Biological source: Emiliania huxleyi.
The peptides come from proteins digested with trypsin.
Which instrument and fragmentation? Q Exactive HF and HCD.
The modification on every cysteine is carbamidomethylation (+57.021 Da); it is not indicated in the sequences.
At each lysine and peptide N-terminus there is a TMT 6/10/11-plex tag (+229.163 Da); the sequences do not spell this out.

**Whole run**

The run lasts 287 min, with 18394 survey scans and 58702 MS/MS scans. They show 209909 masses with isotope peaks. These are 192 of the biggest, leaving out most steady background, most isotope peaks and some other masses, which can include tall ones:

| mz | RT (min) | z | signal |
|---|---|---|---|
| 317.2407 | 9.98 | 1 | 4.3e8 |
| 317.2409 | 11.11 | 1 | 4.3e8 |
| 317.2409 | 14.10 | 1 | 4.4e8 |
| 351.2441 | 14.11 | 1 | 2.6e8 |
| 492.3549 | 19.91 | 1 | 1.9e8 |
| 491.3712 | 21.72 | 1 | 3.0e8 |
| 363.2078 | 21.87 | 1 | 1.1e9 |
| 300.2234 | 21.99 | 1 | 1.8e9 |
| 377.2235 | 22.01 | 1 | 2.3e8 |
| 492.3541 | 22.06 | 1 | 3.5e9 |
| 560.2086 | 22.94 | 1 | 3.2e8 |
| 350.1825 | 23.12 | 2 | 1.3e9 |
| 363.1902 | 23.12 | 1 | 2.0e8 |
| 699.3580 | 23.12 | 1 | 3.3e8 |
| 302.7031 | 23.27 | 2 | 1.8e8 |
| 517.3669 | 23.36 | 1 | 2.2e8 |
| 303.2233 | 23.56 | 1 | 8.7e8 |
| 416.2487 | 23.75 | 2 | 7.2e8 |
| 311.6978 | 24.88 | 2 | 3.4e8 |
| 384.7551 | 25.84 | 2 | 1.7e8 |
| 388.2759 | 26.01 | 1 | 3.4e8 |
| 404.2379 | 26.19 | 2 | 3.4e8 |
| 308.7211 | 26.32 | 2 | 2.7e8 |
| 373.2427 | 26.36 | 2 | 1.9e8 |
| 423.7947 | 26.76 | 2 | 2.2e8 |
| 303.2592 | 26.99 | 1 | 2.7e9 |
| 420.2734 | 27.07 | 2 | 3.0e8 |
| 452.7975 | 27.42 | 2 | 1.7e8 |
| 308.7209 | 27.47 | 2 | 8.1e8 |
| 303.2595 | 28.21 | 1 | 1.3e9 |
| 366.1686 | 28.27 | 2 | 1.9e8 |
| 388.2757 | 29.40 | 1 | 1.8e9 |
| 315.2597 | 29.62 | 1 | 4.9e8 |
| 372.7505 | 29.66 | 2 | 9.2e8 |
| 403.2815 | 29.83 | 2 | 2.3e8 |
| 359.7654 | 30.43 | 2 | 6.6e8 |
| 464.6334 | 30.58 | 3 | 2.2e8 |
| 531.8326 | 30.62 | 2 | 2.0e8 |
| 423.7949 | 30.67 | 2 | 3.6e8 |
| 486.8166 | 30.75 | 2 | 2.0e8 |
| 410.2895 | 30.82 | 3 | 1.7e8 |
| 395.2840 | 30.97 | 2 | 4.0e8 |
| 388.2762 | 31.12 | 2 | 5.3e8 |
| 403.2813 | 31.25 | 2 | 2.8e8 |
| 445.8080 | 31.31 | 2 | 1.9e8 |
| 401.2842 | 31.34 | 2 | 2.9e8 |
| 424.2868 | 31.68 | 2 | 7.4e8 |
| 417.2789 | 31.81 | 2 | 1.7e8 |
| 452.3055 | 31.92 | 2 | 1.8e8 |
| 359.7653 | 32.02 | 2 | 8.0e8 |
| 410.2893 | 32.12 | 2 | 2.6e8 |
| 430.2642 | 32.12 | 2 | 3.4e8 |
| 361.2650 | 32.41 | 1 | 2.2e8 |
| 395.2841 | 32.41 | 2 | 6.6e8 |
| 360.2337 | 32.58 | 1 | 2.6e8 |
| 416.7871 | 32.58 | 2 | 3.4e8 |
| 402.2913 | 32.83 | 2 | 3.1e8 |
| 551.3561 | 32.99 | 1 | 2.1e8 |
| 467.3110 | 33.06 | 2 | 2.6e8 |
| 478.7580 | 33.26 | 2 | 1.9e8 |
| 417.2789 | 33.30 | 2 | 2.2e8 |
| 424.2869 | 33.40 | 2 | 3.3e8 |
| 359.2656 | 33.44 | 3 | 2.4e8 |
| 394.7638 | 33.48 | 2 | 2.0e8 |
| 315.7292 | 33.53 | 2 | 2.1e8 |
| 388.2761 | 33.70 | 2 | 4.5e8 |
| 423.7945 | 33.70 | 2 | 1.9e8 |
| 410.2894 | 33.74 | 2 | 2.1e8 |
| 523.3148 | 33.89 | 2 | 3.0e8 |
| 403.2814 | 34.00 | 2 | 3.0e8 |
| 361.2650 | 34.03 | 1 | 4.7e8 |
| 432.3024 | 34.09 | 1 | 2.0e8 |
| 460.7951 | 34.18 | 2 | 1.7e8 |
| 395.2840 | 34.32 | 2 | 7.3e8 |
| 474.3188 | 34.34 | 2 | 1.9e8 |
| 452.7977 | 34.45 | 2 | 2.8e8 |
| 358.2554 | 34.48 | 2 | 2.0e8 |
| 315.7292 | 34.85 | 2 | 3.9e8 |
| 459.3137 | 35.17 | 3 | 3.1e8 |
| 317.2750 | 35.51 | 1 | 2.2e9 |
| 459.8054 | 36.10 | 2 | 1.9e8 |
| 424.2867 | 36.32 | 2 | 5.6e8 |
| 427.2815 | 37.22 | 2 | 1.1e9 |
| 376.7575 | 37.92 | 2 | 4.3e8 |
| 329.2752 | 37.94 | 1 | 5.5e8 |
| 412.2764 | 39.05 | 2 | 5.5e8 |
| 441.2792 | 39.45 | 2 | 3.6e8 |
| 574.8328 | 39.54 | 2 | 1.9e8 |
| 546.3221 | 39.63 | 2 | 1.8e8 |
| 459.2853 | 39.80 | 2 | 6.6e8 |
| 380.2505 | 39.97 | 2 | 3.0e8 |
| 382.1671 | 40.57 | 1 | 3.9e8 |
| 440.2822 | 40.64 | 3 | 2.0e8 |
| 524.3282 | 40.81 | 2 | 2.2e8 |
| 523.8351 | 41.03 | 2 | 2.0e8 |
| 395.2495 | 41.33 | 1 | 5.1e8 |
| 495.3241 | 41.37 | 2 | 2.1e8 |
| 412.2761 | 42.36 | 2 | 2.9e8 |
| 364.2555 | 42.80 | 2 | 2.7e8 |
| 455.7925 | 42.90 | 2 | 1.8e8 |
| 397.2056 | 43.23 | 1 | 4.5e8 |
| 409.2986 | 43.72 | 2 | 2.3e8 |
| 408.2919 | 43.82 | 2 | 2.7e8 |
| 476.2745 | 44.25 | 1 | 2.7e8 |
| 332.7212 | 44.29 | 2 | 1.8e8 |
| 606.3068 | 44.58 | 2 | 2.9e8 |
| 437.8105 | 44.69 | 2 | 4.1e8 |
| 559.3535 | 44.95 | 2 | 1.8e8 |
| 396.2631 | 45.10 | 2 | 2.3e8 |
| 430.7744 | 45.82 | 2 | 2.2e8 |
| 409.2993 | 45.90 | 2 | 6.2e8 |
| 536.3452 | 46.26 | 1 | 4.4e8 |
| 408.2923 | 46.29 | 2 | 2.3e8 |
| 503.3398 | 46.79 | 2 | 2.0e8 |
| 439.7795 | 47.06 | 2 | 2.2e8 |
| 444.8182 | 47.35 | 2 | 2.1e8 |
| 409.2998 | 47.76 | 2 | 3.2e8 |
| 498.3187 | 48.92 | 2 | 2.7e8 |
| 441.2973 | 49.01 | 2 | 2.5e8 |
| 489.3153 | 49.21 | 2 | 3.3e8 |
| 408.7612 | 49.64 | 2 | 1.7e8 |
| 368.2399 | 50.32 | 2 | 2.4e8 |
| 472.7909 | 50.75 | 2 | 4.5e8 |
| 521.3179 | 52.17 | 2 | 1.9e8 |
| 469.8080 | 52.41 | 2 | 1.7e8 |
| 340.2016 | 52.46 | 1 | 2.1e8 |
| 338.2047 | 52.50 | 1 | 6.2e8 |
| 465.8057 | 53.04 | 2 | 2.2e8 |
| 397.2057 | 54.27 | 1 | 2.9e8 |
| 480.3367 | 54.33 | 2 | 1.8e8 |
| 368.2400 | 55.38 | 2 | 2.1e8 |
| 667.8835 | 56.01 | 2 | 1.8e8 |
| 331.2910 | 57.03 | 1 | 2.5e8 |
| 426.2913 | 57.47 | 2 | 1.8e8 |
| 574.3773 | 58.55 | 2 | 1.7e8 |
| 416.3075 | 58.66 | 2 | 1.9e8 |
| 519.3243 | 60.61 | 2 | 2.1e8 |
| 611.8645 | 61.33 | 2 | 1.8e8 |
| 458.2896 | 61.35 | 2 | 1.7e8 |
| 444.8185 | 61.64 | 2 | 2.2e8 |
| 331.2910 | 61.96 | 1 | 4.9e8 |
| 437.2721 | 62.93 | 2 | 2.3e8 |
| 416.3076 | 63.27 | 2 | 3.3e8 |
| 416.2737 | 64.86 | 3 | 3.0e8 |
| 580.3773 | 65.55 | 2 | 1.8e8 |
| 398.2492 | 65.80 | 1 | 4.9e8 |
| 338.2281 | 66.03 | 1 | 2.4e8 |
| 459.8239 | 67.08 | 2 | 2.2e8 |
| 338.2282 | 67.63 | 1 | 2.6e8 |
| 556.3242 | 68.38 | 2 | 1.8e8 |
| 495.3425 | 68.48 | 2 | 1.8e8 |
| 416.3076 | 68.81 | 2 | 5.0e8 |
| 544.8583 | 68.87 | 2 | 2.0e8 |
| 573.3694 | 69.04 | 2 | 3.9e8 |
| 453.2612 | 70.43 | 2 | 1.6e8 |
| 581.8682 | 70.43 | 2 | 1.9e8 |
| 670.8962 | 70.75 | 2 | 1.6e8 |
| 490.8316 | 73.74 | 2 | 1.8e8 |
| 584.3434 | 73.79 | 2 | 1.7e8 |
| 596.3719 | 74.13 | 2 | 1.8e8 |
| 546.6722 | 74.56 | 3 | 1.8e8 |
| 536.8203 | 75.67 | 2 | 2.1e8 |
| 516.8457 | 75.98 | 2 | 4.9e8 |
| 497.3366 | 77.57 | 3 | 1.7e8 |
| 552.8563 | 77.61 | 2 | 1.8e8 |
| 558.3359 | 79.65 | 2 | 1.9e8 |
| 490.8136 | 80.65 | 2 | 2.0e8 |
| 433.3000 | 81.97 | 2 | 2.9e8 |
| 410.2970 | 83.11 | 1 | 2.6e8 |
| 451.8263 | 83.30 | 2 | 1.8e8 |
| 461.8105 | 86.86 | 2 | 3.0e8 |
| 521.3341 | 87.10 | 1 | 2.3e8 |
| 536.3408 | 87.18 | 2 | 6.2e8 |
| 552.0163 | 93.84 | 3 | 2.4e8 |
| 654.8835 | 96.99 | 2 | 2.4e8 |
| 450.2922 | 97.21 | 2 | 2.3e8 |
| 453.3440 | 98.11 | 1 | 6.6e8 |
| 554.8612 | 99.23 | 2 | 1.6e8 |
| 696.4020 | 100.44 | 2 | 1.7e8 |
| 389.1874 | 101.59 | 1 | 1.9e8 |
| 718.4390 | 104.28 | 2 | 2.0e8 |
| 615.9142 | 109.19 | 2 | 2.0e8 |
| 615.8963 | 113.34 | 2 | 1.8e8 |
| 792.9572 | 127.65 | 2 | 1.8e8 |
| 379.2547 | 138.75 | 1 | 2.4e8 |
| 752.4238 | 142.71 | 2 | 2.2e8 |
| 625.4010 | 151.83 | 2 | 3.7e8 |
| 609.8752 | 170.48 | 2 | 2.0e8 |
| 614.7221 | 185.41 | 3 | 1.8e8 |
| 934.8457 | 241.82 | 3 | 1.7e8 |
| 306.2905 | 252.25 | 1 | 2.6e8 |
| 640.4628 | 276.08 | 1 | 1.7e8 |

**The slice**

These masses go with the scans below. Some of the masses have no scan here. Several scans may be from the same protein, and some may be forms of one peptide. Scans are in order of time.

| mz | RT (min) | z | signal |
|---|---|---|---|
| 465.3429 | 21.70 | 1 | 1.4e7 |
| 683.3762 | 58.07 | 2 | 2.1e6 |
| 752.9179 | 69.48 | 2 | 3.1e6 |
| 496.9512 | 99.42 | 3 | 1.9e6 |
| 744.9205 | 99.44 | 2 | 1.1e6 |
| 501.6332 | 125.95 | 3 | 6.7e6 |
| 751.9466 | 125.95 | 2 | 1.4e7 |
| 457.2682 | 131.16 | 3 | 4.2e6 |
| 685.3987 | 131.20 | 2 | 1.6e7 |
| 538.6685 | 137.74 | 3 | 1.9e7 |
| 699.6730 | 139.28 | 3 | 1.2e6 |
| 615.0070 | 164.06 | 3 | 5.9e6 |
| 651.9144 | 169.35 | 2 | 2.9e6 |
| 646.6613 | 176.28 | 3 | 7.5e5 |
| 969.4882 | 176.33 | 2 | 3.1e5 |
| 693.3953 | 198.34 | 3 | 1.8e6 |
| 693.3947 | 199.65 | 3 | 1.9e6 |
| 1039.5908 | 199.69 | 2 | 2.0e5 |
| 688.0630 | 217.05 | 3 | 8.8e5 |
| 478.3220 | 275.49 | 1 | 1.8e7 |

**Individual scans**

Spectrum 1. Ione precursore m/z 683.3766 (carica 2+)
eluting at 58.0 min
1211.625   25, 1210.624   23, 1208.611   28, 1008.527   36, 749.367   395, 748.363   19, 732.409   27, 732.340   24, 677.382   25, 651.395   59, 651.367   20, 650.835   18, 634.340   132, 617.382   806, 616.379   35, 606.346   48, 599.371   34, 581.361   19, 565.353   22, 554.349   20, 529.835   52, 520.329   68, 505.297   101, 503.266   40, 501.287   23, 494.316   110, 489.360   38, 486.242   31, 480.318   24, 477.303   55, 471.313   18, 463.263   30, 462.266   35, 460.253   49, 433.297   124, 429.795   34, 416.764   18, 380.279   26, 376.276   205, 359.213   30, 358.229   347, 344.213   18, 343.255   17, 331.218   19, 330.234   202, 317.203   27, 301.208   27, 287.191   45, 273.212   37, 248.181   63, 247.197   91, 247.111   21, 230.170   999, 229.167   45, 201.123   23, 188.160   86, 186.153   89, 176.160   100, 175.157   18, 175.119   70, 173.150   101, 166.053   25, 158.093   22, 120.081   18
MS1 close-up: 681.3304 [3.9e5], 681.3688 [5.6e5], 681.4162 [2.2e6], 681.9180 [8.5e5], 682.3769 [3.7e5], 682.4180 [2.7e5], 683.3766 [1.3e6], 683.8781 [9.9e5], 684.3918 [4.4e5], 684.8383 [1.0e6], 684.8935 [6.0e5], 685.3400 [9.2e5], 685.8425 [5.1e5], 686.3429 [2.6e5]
Best hit: QFEDPSGK
Reliability: high
Source protein: Cytochrome c peroxidase, mitochondrial (EHUX00137_LOCUS896, A0A7S3RE64)
Interpreted peaks: 376.276 y1 +K, 433.297 y2 +G, 520.329 y3 +S, 617.382 y4 +P, 732.409 y5 +D, 1008.527 y7 +FE, 358.229 b1 +Q, 505.297 b2 +F, 634.340 b3 +E, 749.367 b4 +D, 599.371 y4-H2O, 732.340 b4-NH3, 330.234 a1, 477.303 a2, 606.346 a3, 120.081 imm(F), 230.170 tag ion

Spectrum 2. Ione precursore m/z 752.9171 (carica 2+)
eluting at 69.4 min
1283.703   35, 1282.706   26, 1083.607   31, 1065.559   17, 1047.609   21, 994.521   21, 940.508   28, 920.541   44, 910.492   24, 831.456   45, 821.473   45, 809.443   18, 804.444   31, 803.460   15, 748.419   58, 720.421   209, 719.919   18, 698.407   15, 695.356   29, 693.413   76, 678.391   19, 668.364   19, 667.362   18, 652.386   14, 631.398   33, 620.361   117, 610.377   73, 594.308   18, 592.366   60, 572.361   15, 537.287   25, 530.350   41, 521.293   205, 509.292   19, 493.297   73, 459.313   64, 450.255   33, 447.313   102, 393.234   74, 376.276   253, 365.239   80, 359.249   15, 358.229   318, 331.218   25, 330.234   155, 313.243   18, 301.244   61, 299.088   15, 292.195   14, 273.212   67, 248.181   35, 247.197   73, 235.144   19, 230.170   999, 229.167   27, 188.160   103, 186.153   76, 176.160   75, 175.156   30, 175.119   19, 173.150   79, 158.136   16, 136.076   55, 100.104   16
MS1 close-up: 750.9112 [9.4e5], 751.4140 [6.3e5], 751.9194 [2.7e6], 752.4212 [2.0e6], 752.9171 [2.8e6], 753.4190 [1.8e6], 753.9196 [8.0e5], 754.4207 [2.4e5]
Best hit: QYVQM(ox)YAK
Reliability: high
Source protein: Cytochrome c peroxidase, mitochondrial (EHUX00137_LOCUS896, A0A7S3RE64)
Interpreted peaks: 376.276 y1 +K, 447.313 y2 +A, 610.377 y3 +Y, 358.229 b1 +Q, 521.293 b2 +Y, 620.361 b3 +V, 748.419 b4 +Q, 359.249 y1-NH3, 693.413 y4-CH4SO, 821.473 y5-CH4SO, 920.541 y6-CH4SO, 1083.607 y7-CH4SO, 831.456 b5-CH4SO, 994.521 b6-CH4SO, 1065.559 b7-CH4SO, 330.234 a1, 493.297 a2, 592.366 a3, 720.421 a4, 136.076 imm(Y), 230.170 tag ion

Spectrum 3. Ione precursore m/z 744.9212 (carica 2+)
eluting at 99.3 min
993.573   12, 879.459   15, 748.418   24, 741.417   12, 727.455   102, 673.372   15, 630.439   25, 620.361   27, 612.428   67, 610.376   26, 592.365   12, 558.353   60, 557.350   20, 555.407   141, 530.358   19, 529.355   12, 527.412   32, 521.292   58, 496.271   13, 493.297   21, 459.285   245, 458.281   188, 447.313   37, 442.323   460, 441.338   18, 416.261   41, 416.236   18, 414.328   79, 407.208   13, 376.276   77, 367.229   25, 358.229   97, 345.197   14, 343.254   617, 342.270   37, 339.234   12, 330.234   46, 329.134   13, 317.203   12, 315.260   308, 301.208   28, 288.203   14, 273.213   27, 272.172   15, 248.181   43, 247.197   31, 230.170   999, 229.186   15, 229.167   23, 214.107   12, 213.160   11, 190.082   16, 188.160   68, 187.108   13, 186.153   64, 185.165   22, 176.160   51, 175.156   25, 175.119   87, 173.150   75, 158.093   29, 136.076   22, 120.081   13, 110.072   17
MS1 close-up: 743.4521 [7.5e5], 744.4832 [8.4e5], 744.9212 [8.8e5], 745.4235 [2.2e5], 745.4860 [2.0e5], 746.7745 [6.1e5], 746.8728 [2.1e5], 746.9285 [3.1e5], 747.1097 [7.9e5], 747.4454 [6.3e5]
Relative to scan 2, this peptide measures about 15.99 Da lighter. Shared peaks include scan 2's b1, b2, b3, b4, y1, y2 and y3.
Best hit: QYVQMYAK
Reliability: fairly high
Source protein: Cytochrome c peroxidase, mitochondrial (EHUX00137_LOCUS896, A0A7S3RE64)
Interpreted peaks: 376.276 y1 +K, 447.313 y2 +A, 610.376 y3 +Y, 741.417 y4 +M, 358.229 b1 +Q, 521.292 b2 +Y, 620.361 b3 +V, 748.418 b4 +Q, 879.459 b5 +M, 330.234 a1, 493.297 a2, 592.365 a3, 136.076 imm(Y), 230.170 tag ion

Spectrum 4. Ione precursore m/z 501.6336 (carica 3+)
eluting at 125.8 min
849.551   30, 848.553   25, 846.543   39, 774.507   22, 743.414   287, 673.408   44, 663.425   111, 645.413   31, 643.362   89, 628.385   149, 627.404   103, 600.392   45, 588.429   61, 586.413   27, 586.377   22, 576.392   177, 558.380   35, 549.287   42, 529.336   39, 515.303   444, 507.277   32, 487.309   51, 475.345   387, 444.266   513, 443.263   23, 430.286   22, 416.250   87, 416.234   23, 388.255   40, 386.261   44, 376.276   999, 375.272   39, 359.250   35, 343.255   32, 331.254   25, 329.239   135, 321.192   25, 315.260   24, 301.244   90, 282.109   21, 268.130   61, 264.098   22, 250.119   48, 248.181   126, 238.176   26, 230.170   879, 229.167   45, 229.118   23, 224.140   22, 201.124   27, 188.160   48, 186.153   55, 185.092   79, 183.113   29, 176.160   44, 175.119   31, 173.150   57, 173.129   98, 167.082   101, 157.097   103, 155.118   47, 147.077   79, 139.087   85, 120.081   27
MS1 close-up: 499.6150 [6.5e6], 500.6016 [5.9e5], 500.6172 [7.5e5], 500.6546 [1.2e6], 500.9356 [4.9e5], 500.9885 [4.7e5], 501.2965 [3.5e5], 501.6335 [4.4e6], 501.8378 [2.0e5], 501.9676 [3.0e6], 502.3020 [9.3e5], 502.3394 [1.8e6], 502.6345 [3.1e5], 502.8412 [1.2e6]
Best hit: VDALDPSTVK
Reliability: high
Source protein: Cytochrome c peroxidase, mitochondrial (EHUX00137_LOCUS896, A0A7S3RE64)
Interpreted peaks: 376.276 y1 +K, 475.345 y2 +V, 238.176 y2++, 576.392 y3 +T, 663.425 y4 +S, 329.239 b1 +V, 444.266 b2 +D, 515.303 b3 +A, 628.385 b4 +L, 743.414 b5 +D, 359.250 y1-NH3, 558.380 y3-H2O, 645.413 y4-H2O, 301.244 a1, 487.309 a3, 600.392 a4, 157.097 internal PS-CO, 167.082 internal PS-H2O, 173.129 internal TV-CO, 183.113 internal TV-H2O, 185.092 internal PS, 201.124 internal TV, 229.118 internal LD, 230.170 tag ion

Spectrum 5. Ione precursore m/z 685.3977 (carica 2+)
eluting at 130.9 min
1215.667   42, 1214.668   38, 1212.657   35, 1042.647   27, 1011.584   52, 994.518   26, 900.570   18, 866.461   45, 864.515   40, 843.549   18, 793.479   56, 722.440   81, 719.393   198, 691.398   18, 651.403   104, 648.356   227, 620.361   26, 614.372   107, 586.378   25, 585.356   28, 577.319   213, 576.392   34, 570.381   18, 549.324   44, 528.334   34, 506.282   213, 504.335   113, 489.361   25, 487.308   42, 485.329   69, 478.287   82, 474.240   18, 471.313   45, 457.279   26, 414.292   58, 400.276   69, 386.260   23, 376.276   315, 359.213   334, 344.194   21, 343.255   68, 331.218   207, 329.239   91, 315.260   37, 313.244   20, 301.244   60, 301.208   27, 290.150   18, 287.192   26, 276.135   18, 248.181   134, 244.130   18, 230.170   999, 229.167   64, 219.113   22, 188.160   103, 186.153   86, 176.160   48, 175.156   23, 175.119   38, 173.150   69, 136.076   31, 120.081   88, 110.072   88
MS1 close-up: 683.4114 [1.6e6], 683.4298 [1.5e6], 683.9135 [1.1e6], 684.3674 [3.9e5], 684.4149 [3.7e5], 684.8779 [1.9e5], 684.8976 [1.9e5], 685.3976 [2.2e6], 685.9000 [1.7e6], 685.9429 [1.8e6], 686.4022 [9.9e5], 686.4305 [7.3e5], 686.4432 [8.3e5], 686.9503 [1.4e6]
Best hit: EFAAAFQK
Reliability: high
Source protein: Cytochrome c peroxidase, mitochondrial (EHUX00137_LOCUS896, A0A7S3RE64)
Interpreted peaks: 376.276 y1 +K, 504.335 y2 +Q, 651.403 y3 +F, 722.440 y4 +A, 793.479 y5 +A, 864.515 y6 +A, 1011.584 y7 +F, 359.213 b1 +E, 506.282 b2 +F, 577.319 b3 +A, 648.356 b4 +A, 719.393 b5 +A, 866.461 b6 +F, 994.518 b7 +Q, 487.308 y2-NH3, 331.218 a1, 478.287 a2, 549.324 a3, 620.361 a4, 691.398 a5, 219.113 internal FA, 276.135 internal FQ, 290.150 internal FAA, 120.081 imm(F), 230.170 tag ion
Likely co-fragmented peptide: VAAGGPLSLK [z=2] - 400.276 b2, 471.313 b3, 489.361 y2, 528.334 b4, 576.392 y3, 585.356 b5, 843.549 y6, 900.570 y7, 1042.647 y9

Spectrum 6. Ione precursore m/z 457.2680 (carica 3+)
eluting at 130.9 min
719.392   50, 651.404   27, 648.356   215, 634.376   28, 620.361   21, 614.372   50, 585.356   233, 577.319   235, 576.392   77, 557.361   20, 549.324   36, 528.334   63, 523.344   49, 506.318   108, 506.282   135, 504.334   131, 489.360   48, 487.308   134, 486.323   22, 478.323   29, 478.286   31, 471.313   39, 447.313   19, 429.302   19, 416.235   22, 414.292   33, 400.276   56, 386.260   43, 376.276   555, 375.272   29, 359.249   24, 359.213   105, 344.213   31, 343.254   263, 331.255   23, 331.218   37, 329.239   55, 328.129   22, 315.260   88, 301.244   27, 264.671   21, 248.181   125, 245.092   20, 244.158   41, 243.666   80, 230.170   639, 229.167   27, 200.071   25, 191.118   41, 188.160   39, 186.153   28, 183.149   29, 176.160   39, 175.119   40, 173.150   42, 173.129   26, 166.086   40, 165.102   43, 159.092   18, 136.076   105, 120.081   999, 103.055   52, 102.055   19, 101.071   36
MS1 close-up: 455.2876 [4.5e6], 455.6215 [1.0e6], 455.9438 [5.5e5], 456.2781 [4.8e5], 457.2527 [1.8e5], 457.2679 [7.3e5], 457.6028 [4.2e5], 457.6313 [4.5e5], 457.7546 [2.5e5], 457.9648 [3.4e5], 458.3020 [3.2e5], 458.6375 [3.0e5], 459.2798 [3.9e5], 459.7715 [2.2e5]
Same neutral mass as scan 5, at another charge and at about the same time. Recurring here: scan 5's b1, b2, b3, b4, b5, y1, y2 and y3.
Best hit: EFAAAFQK
Reliability: high
Source protein: Cytochrome c peroxidase, mitochondrial (EHUX00137_LOCUS896, A0A7S3RE64)
Interpreted peaks: 376.276 y1 +K, 504.334 y2 +Q, 651.404 y3 +F, 359.213 b1 +E, 506.282 b2 +F, 577.319 b3 +A, 648.356 b4 +A, 719.392 b5 +A, 359.249 y1-NH3, 486.323 y2-H2O, 487.308 y2-NH3, 244.158 y2-NH3++, 634.376 y3-NH3, 331.218 a1, 478.286 a2, 549.324 a3, 620.361 a4, 101.071 imm(Q), 102.055 imm(E), 120.081 imm(F), 230.170 tag ion
Likely co-fragmented peptide: VAAGGPLSLK [z=3] - 400.276 b2, 471.313 b3, 489.360 y2, 528.334 b4, 576.392 y3, 585.356 b5

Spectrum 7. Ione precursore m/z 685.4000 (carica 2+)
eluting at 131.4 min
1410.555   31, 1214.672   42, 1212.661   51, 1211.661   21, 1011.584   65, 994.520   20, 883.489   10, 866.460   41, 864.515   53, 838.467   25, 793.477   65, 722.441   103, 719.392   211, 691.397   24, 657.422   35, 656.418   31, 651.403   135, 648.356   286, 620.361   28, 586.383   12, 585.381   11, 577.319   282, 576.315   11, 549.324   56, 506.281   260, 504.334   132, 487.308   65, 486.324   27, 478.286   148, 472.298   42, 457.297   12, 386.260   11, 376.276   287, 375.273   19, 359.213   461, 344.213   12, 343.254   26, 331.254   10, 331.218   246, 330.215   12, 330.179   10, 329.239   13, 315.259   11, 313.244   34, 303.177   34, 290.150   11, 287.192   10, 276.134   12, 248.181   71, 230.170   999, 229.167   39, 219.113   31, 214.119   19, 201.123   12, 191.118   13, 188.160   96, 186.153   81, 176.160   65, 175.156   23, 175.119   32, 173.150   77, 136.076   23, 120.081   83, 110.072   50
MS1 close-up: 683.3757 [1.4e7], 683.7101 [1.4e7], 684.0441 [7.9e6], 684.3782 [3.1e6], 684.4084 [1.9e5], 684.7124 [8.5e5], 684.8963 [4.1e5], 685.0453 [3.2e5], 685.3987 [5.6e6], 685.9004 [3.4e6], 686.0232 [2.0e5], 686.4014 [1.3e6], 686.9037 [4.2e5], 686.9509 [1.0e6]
The same neutral mass as scan 6, in a different charge state. The peaks in common include scan 6's b1, b2, b3, b4, b5, y1, y2 and y3.
Best hit: EFAAAFQK
Reliability: high
Source protein: Cytochrome c peroxidase, mitochondrial (EHUX00137_LOCUS896, A0A7S3RE64)
Interpreted peaks: 376.276 y1 +K, 504.334 y2 +Q, 651.403 y3 +F, 722.441 y4 +A, 793.477 y5 +A, 864.515 y6 +A, 1011.584 y7 +F, 359.213 b1 +E, 506.281 b2 +F, 577.319 b3 +A, 648.356 b4 +A, 719.392 b5 +A, 866.460 b6 +F, 994.520 b7 +Q, 486.324 y2-H2O, 487.308 y2-NH3, 331.218 a1, 478.286 a2, 549.324 a3, 620.361 a4, 691.397 a5, 838.467 a6, 191.118 internal FA-CO, 214.119 internal AAA, 219.113 internal FA, 276.134 internal FQ, 290.150 internal FAA, 120.081 imm(F), 230.170 tag ion

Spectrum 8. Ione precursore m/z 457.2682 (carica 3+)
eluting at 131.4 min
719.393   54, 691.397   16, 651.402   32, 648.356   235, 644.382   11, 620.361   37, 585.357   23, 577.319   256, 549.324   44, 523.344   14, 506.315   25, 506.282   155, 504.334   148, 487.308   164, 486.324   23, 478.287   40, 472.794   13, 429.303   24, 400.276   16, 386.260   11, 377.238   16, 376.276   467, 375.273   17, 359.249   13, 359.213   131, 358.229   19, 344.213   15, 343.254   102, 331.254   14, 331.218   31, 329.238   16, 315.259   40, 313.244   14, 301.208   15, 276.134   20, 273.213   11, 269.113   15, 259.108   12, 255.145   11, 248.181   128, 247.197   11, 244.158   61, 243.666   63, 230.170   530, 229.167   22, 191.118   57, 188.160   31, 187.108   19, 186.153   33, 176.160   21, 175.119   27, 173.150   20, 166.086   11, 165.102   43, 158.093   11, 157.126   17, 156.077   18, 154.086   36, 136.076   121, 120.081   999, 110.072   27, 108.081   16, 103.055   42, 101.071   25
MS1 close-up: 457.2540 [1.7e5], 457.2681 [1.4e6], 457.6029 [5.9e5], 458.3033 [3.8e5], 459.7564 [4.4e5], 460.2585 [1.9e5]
Same precursor as scan 6. Shared peaks include scan 6's b1, b2, b3, b4, b5, y1, y2 and y3.
Best hit: EFAAAFQK
Reliability: high
Source protein: Cytochrome c peroxidase, mitochondrial (EHUX00137_LOCUS896, A0A7S3RE64)
Interpreted peaks: 376.276 y1 +K, 504.334 y2 +Q, 651.402 y3 +F, 359.213 b1 +E, 506.282 b2 +F, 577.319 b3 +A, 648.356 b4 +A, 719.393 b5 +A, 359.249 y1-NH3, 486.324 y2-H2O, 487.308 y2-NH3, 244.158 y2-NH3++, 331.218 a1, 478.287 a2, 549.324 a3, 620.361 a4, 691.397 a5, 276.134 internal FQ, 101.071 imm(Q), 120.081 imm(F), 230.170 tag ion

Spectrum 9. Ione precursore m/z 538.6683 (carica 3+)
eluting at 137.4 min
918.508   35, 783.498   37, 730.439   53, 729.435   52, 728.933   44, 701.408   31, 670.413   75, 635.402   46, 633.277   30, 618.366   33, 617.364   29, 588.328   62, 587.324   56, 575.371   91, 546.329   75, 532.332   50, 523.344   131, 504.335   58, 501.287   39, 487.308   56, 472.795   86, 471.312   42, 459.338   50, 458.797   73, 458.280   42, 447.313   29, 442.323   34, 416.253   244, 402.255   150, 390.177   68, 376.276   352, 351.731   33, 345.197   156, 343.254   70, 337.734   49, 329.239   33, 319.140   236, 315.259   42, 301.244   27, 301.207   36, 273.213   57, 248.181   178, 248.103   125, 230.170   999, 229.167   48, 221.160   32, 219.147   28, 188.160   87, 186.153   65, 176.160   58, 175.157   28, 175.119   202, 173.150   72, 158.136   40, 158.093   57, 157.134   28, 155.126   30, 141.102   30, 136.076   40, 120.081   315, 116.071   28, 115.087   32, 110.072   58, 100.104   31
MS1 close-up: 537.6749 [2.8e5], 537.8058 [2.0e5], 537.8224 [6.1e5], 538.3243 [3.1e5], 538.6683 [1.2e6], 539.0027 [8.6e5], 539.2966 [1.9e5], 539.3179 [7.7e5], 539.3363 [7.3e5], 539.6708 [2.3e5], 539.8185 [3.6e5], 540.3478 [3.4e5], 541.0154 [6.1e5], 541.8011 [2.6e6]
Best hit: DKELFFK
Reliability: high
Source protein: Cytochrome c peroxidase, mitochondrial (EHUX00137_LOCUS896, A0A7S3RE64)
Interpreted peaks: 376.276 y1 +K, 523.344 y2 +F, 670.413 y3 +F, 783.498 y4 +L, 635.402 y6++ +KE, 345.197 b1 +D, 351.731 b2++ +K, 416.253 b3++ +E, 472.795 b4++ +L, 546.329 b5++ +F, 120.081 imm(F), 230.170 tag ion

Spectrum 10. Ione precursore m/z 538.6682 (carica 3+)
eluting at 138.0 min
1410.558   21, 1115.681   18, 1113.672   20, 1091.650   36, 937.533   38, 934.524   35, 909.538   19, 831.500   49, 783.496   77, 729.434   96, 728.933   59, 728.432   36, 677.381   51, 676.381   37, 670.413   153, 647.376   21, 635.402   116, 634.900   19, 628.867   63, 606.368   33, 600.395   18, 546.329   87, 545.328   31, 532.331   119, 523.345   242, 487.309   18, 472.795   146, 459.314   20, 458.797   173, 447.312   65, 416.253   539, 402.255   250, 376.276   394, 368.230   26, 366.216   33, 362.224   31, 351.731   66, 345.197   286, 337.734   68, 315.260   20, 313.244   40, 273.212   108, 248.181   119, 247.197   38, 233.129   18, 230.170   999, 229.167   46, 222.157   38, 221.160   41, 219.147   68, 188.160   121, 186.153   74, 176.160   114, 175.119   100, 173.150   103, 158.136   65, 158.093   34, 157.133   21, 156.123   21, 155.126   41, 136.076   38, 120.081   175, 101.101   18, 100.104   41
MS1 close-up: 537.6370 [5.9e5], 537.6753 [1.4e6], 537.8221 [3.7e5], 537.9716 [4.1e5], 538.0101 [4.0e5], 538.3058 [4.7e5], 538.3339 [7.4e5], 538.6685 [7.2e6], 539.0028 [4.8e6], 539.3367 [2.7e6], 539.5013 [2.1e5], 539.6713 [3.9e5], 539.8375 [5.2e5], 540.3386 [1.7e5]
Same precursor as scan 9. Recurring here: that scan's b3++, b4++, b5++, y1, y2, y3, y4 and y6++.
Best hit: DKELFFK
Reliability: high
Source protein: Cytochrome c peroxidase, mitochondrial (EHUX00137_LOCUS896, A0A7S3RE64)
Interpreted peaks: 376.276 y1 +K, 523.345 y2 +F, 670.413 y3 +F, 783.496 y4 +L, 635.402 y6++ +KE, 345.197 b1 +D, 351.731 b2++ +K, 831.500 b3 +E, 416.253 b3++, 472.795 b4++ +L, 1091.650 b5 +F, 546.329 b5++, 600.395 internal KEL, 120.081 imm(F), 230.170 tag ion

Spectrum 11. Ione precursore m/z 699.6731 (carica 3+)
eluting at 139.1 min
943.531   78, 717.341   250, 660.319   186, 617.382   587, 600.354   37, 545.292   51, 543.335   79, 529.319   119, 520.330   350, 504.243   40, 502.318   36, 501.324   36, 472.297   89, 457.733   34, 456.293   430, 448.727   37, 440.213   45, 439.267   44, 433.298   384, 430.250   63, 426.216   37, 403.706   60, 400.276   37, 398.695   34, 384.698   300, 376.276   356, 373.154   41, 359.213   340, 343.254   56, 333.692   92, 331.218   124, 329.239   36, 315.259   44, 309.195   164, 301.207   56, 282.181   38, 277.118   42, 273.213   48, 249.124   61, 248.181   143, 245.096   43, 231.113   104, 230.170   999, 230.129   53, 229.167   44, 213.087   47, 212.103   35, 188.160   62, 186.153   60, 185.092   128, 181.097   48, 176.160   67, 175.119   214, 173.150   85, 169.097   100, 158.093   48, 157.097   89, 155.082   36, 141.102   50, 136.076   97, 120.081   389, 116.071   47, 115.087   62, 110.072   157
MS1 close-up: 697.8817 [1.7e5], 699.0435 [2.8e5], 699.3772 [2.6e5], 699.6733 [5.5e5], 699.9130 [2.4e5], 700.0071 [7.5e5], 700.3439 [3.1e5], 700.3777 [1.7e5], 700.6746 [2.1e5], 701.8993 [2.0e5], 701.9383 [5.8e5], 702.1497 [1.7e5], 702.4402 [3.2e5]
Relative to scan 1, the neutral mass is about 731.26 Da heavier. Shared peaks include scan 1's y1, y2, y3 and y4.
Best hit: EWDGPM(ox)QFEDPSGK
Reliability: high
Source protein: Cytochrome c peroxidase, mitochondrial (EHUX00137_LOCUS896, A0A7S3RE64)
Interpreted peaks: 376.276 y1 +K, 433.298 y2 +G, 520.330 y3 +S, 617.382 y4 +P, 309.195 y4++, 359.213 b1 +E, 545.292 b2 +W, 660.319 b3 +D, 717.341 b4 +G, 502.318 y3-H2O, 600.354 y4-NH3, 331.218 a1, 373.154 internal PM(ox)Q, 120.081 imm(F), 230.170 tag ion

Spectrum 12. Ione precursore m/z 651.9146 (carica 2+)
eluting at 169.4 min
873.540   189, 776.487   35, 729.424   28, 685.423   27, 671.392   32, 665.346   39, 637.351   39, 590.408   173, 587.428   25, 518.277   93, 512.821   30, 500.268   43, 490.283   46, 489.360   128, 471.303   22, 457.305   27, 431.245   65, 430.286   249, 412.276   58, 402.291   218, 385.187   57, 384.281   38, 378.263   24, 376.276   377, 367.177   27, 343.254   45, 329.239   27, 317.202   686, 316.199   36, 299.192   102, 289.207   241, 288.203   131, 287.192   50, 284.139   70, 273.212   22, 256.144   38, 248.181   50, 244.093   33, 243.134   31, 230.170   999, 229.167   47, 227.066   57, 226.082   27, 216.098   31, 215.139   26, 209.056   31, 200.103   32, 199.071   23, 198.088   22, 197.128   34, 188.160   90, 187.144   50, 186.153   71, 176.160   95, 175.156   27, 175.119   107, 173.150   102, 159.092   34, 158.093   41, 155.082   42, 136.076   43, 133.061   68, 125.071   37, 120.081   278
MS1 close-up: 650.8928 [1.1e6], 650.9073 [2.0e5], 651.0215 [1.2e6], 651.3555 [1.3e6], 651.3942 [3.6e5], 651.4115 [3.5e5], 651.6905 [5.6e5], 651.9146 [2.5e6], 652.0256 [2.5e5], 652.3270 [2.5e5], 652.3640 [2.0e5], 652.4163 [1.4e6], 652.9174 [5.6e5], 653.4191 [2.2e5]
Best hit: SLPWTLK
Reliability: high
Source protein: Cytochrome c peroxidase, mitochondrial (EHUX00137_LOCUS896, A0A7S3RE64)
Interpreted peaks: 376.276 y1 +K, 489.360 y2 +L, 590.408 y3 +T, 776.487 y4 +W, 873.540 y5 +P, 317.202 b1 +S, 430.286 b2 +L, 412.276 b2-H2O, 289.207 a1, 402.291 a2, 367.177 internal PWT-H2O, 385.187 internal PWT, 159.092 imm(W), 230.170 tag ion

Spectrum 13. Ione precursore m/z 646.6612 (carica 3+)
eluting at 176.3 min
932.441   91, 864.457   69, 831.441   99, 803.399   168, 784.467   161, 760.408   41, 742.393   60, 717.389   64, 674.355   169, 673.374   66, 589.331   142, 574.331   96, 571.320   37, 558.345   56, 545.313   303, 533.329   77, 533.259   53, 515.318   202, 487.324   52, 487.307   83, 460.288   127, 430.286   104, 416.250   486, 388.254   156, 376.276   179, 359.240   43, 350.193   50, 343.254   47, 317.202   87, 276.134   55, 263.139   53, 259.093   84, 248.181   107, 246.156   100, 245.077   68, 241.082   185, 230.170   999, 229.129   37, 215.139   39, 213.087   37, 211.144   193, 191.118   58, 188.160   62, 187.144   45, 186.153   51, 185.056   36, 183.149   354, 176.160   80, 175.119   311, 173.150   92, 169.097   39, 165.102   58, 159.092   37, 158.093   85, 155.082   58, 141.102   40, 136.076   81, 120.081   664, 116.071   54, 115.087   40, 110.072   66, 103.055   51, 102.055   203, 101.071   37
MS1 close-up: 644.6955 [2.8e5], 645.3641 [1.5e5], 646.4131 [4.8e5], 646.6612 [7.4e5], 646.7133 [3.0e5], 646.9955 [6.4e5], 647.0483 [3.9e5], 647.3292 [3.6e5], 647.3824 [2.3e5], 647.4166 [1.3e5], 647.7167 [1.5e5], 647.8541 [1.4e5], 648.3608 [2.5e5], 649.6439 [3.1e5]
Best hit: SLDEEEAAFQETLAR
Reliability: high
Source protein: Uncharacterized protein (EMIHUDRAFT_445073, R1ECU6)
Interpreted peaks: 175.119 y1 +R, 246.156 y2 +A, 359.240 y3 +L, 460.288 y4 +T, 589.331 y5 +E, 717.389 y6 +Q, 864.457 y7 +F, 317.202 b1 +S, 430.286 b2 +L, 545.313 b3 +D, 674.355 b4 +E, 803.399 b5 +E, 932.441 b6 +E, 158.093 y1-NH3, 229.129 y2-NH3, 571.320 y5-H2O, 350.193 y6-H2O++, 101.071 imm(Q), 102.055 imm(E), 120.081 imm(F), 230.170 tag ion

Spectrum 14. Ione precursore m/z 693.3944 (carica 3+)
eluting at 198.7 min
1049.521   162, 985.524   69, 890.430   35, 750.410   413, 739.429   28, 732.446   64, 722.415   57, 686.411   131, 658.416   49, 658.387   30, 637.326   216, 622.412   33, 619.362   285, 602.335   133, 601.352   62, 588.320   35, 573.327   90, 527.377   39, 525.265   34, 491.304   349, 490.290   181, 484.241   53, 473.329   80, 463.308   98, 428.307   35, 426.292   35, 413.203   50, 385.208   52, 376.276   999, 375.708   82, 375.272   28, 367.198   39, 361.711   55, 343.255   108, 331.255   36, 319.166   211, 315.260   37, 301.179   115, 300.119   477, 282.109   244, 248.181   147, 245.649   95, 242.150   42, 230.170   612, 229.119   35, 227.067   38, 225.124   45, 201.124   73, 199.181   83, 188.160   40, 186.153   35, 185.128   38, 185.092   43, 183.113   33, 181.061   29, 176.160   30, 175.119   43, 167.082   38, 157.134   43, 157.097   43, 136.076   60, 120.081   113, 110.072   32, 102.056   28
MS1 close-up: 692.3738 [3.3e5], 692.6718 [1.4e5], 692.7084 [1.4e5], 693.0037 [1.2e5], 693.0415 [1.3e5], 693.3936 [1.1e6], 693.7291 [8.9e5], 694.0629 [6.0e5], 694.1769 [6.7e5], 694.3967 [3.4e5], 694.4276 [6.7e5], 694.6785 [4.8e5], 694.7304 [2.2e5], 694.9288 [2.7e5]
Best hit: LM(ox)M(ox)LPSDIALIQDK
Reliability: high
Source protein: Cytochrome c peroxidase, mitochondrial (EHUX00137_LOCUS896, A0A7S3RE64)
Interpreted peaks: 376.276 y1 +K, 491.304 y2 +D, 619.362 y3 +Q, 732.446 y4 +I, 343.255 b1 +L, 490.290 b2 +M(ox), 637.326 b3 +M(ox), 750.410 b4 +L, 1049.521 b7 +PSD, 601.352 y3-H2O, 602.335 y3-NH3, 301.179 y3-H2O++, 426.292 b2-CH4SO, 573.327 b3-CH4SO, 686.411 b4-CH4SO, 985.524 b7-CH4SO, 315.260 a1, 722.415 a4, 157.097 internal PS-CO, 157.134 internal IA-CO, 167.082 internal PS-H2O, 185.092 internal PS, 185.128 internal IA, 201.124 internal DI-CO, 229.119 internal DI, 242.150 internal IQ, 282.109 internal PSD-H2O, 300.119 internal PSD, 413.203 internal LPSD, 484.241 internal PSDIA, 230.170 tag ion

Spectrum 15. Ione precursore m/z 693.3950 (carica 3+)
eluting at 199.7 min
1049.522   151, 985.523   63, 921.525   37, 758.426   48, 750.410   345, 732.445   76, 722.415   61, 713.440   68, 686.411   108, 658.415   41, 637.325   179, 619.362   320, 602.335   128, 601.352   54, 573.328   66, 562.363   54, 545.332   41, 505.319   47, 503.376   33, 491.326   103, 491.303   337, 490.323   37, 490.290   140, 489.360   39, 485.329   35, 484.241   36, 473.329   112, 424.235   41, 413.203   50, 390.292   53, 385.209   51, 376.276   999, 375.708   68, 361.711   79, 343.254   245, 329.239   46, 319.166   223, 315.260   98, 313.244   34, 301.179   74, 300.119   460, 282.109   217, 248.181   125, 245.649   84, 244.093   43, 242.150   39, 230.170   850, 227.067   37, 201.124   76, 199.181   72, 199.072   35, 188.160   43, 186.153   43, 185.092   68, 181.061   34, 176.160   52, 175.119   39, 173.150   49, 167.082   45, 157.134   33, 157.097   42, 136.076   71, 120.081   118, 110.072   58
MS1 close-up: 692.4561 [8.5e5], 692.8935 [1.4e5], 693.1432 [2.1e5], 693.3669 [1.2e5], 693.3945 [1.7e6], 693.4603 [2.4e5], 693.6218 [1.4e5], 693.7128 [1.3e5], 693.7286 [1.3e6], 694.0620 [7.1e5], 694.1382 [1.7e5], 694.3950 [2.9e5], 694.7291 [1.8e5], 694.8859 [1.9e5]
Same precursor as scan 14. Recurring here: scan 14's b2, b3, b4, b7, y1, y2, y3 and y4.
Best hit: LM(ox)M(ox)LPSDIALIQDK
Reliability: high
Source protein: Cytochrome c peroxidase, mitochondrial (EHUX00137_LOCUS896, A0A7S3RE64)
Interpreted peaks: 376.276 y1 +K, 491.303 y2 +D, 619.362 y3 +Q, 732.445 y4 +I, 343.254 b1 +L, 490.290 b2 +M(ox), 637.325 b3 +M(ox), 750.410 b4 +L, 1049.522 b7 +PSD, 601.352 y3-H2O, 602.335 y3-NH3, 301.179 y3-H2O++, 573.328 b3-CH4SO, 686.411 b4-CH4SO, 985.523 b7-CH4SO, 315.260 a1, 722.415 a4, 157.097 internal PS-CO, 167.082 internal PS-H2O, 185.092 internal PS, 242.150 internal IQ, 244.093 internal QD, 282.109 internal PSD-H2O, 300.119 internal PSD, 413.203 internal LPSD, 484.241 internal PSDIA, 230.170 tag ion

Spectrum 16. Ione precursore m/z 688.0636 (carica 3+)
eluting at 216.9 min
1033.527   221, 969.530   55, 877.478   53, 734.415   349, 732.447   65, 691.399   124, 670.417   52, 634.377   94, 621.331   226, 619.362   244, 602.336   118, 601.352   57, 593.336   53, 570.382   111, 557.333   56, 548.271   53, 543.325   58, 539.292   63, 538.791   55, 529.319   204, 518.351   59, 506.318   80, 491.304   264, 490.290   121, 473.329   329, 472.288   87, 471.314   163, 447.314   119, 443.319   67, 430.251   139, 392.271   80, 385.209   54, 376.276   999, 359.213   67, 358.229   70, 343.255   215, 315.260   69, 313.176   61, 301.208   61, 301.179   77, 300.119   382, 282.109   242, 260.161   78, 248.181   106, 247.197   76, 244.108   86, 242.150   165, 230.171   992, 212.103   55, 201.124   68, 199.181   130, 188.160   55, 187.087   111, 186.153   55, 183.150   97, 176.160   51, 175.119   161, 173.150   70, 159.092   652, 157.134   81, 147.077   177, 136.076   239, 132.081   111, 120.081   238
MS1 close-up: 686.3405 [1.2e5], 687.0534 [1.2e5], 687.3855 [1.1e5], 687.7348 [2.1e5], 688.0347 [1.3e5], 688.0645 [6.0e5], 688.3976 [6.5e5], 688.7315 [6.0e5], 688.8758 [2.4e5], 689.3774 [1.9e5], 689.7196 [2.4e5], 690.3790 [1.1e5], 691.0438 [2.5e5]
Compared with scan 14, this peptide measures about 15.99 Da lighter. The peaks in common include scan 14's b1, b2, y1, y2, y3 and y4. Shifted by that mass: that scan's b3 to 621.331, b4 to 734.415, b7 to 1033.527.
Best hit: LM(ox)MLPSDIALIQDK
Reliability: fairly high
Source protein: Cytochrome c peroxidase, mitochondrial (EHUX00137_LOCUS896, A0A7S3RE64)
Interpreted peaks: 376.276 y1 +K, 491.304 y2 +D, 619.362 y3 +Q, 732.447 y4 +I, 343.255 b1 +L, 490.290 b2 +M(ox), 621.331 b3 +M, 734.415 b4 +L, 1033.527 b7 +PSD, 601.352 y3-H2O, 602.336 y3-NH3, 301.179 y3-H2O++, 557.333 b3-CH4SO, 670.417 b4-CH4SO, 969.530 b7-CH4SO, 315.260 a1, 593.336 a3, 282.109 internal PSD-H2O, 300.119 internal PSD, 230.171 tag ion

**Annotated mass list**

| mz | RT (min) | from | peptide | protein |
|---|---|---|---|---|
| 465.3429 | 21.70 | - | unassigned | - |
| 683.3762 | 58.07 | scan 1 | QFEDPSGK | Cytochrome c peroxidase, mitochondrial (A0A7S3RE64) |
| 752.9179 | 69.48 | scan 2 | QYVQM(ox)YAK | Cytochrome c peroxidase, mitochondrial (A0A7S3RE64) |
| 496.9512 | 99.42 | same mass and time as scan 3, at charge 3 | QYVQMYAK | Cytochrome c peroxidase, mitochondrial (A0A7S3RE64) |
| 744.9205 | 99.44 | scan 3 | QYVQMYAK | Cytochrome c peroxidase, mitochondrial (A0A7S3RE64) |
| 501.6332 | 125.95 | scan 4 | VDALDPSTVK | Cytochrome c peroxidase, mitochondrial (A0A7S3RE64) |
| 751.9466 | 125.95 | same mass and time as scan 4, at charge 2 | VDALDPSTVK | Cytochrome c peroxidase, mitochondrial (A0A7S3RE64) |
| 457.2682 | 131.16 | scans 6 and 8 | EFAAAFQK | Cytochrome c peroxidase, mitochondrial (A0A7S3RE64) |
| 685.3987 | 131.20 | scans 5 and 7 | EFAAAFQK | Cytochrome c peroxidase, mitochondrial (A0A7S3RE64) |
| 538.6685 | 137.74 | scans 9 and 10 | DKELFFK | Cytochrome c peroxidase, mitochondrial (A0A7S3RE64) |
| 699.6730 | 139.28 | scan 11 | EWDGPM(ox)QFEDPSGK | Cytochrome c peroxidase, mitochondrial (A0A7S3RE64) |
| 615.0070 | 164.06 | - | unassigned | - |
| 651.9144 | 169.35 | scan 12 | SLPWTLK | Cytochrome c peroxidase, mitochondrial (A0A7S3RE64) |
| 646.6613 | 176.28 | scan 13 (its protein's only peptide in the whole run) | SLDEEEAAFQETLAR | Uncharacterized protein (R1ECU6) (rests on one peptide) |
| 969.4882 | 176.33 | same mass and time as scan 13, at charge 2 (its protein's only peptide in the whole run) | SLDEEEAAFQETLAR | Uncharacterized protein (R1ECU6) (rests on one peptide) |
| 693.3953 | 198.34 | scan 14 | LM(ox)M(ox)LPSDIALIQDK | Cytochrome c peroxidase, mitochondrial (A0A7S3RE64) |
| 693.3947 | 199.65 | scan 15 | LM(ox)M(ox)LPSDIALIQDK | Cytochrome c peroxidase, mitochondrial (A0A7S3RE64) |
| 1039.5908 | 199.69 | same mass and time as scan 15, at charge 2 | LM(ox)M(ox)LPSDIALIQDK | Cytochrome c peroxidase, mitochondrial (A0A7S3RE64) |
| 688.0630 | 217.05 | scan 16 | LM(ox)MLPSDIALIQDK | Cytochrome c peroxidase, mitochondrial (A0A7S3RE64) |
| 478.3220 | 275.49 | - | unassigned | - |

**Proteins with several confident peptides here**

- Scans 1, 2, 3, 4, 5, 6, 7, 8, 9, 10, 11, 12, 14, 15 and 16: 8 peptides of Cytochrome c peroxidase, mitochondrial (EHUX00137_LOCUS896, A0A7S3RE64). These scans cover residues 70-79, 156-190 and 194-216 of its 231 residues.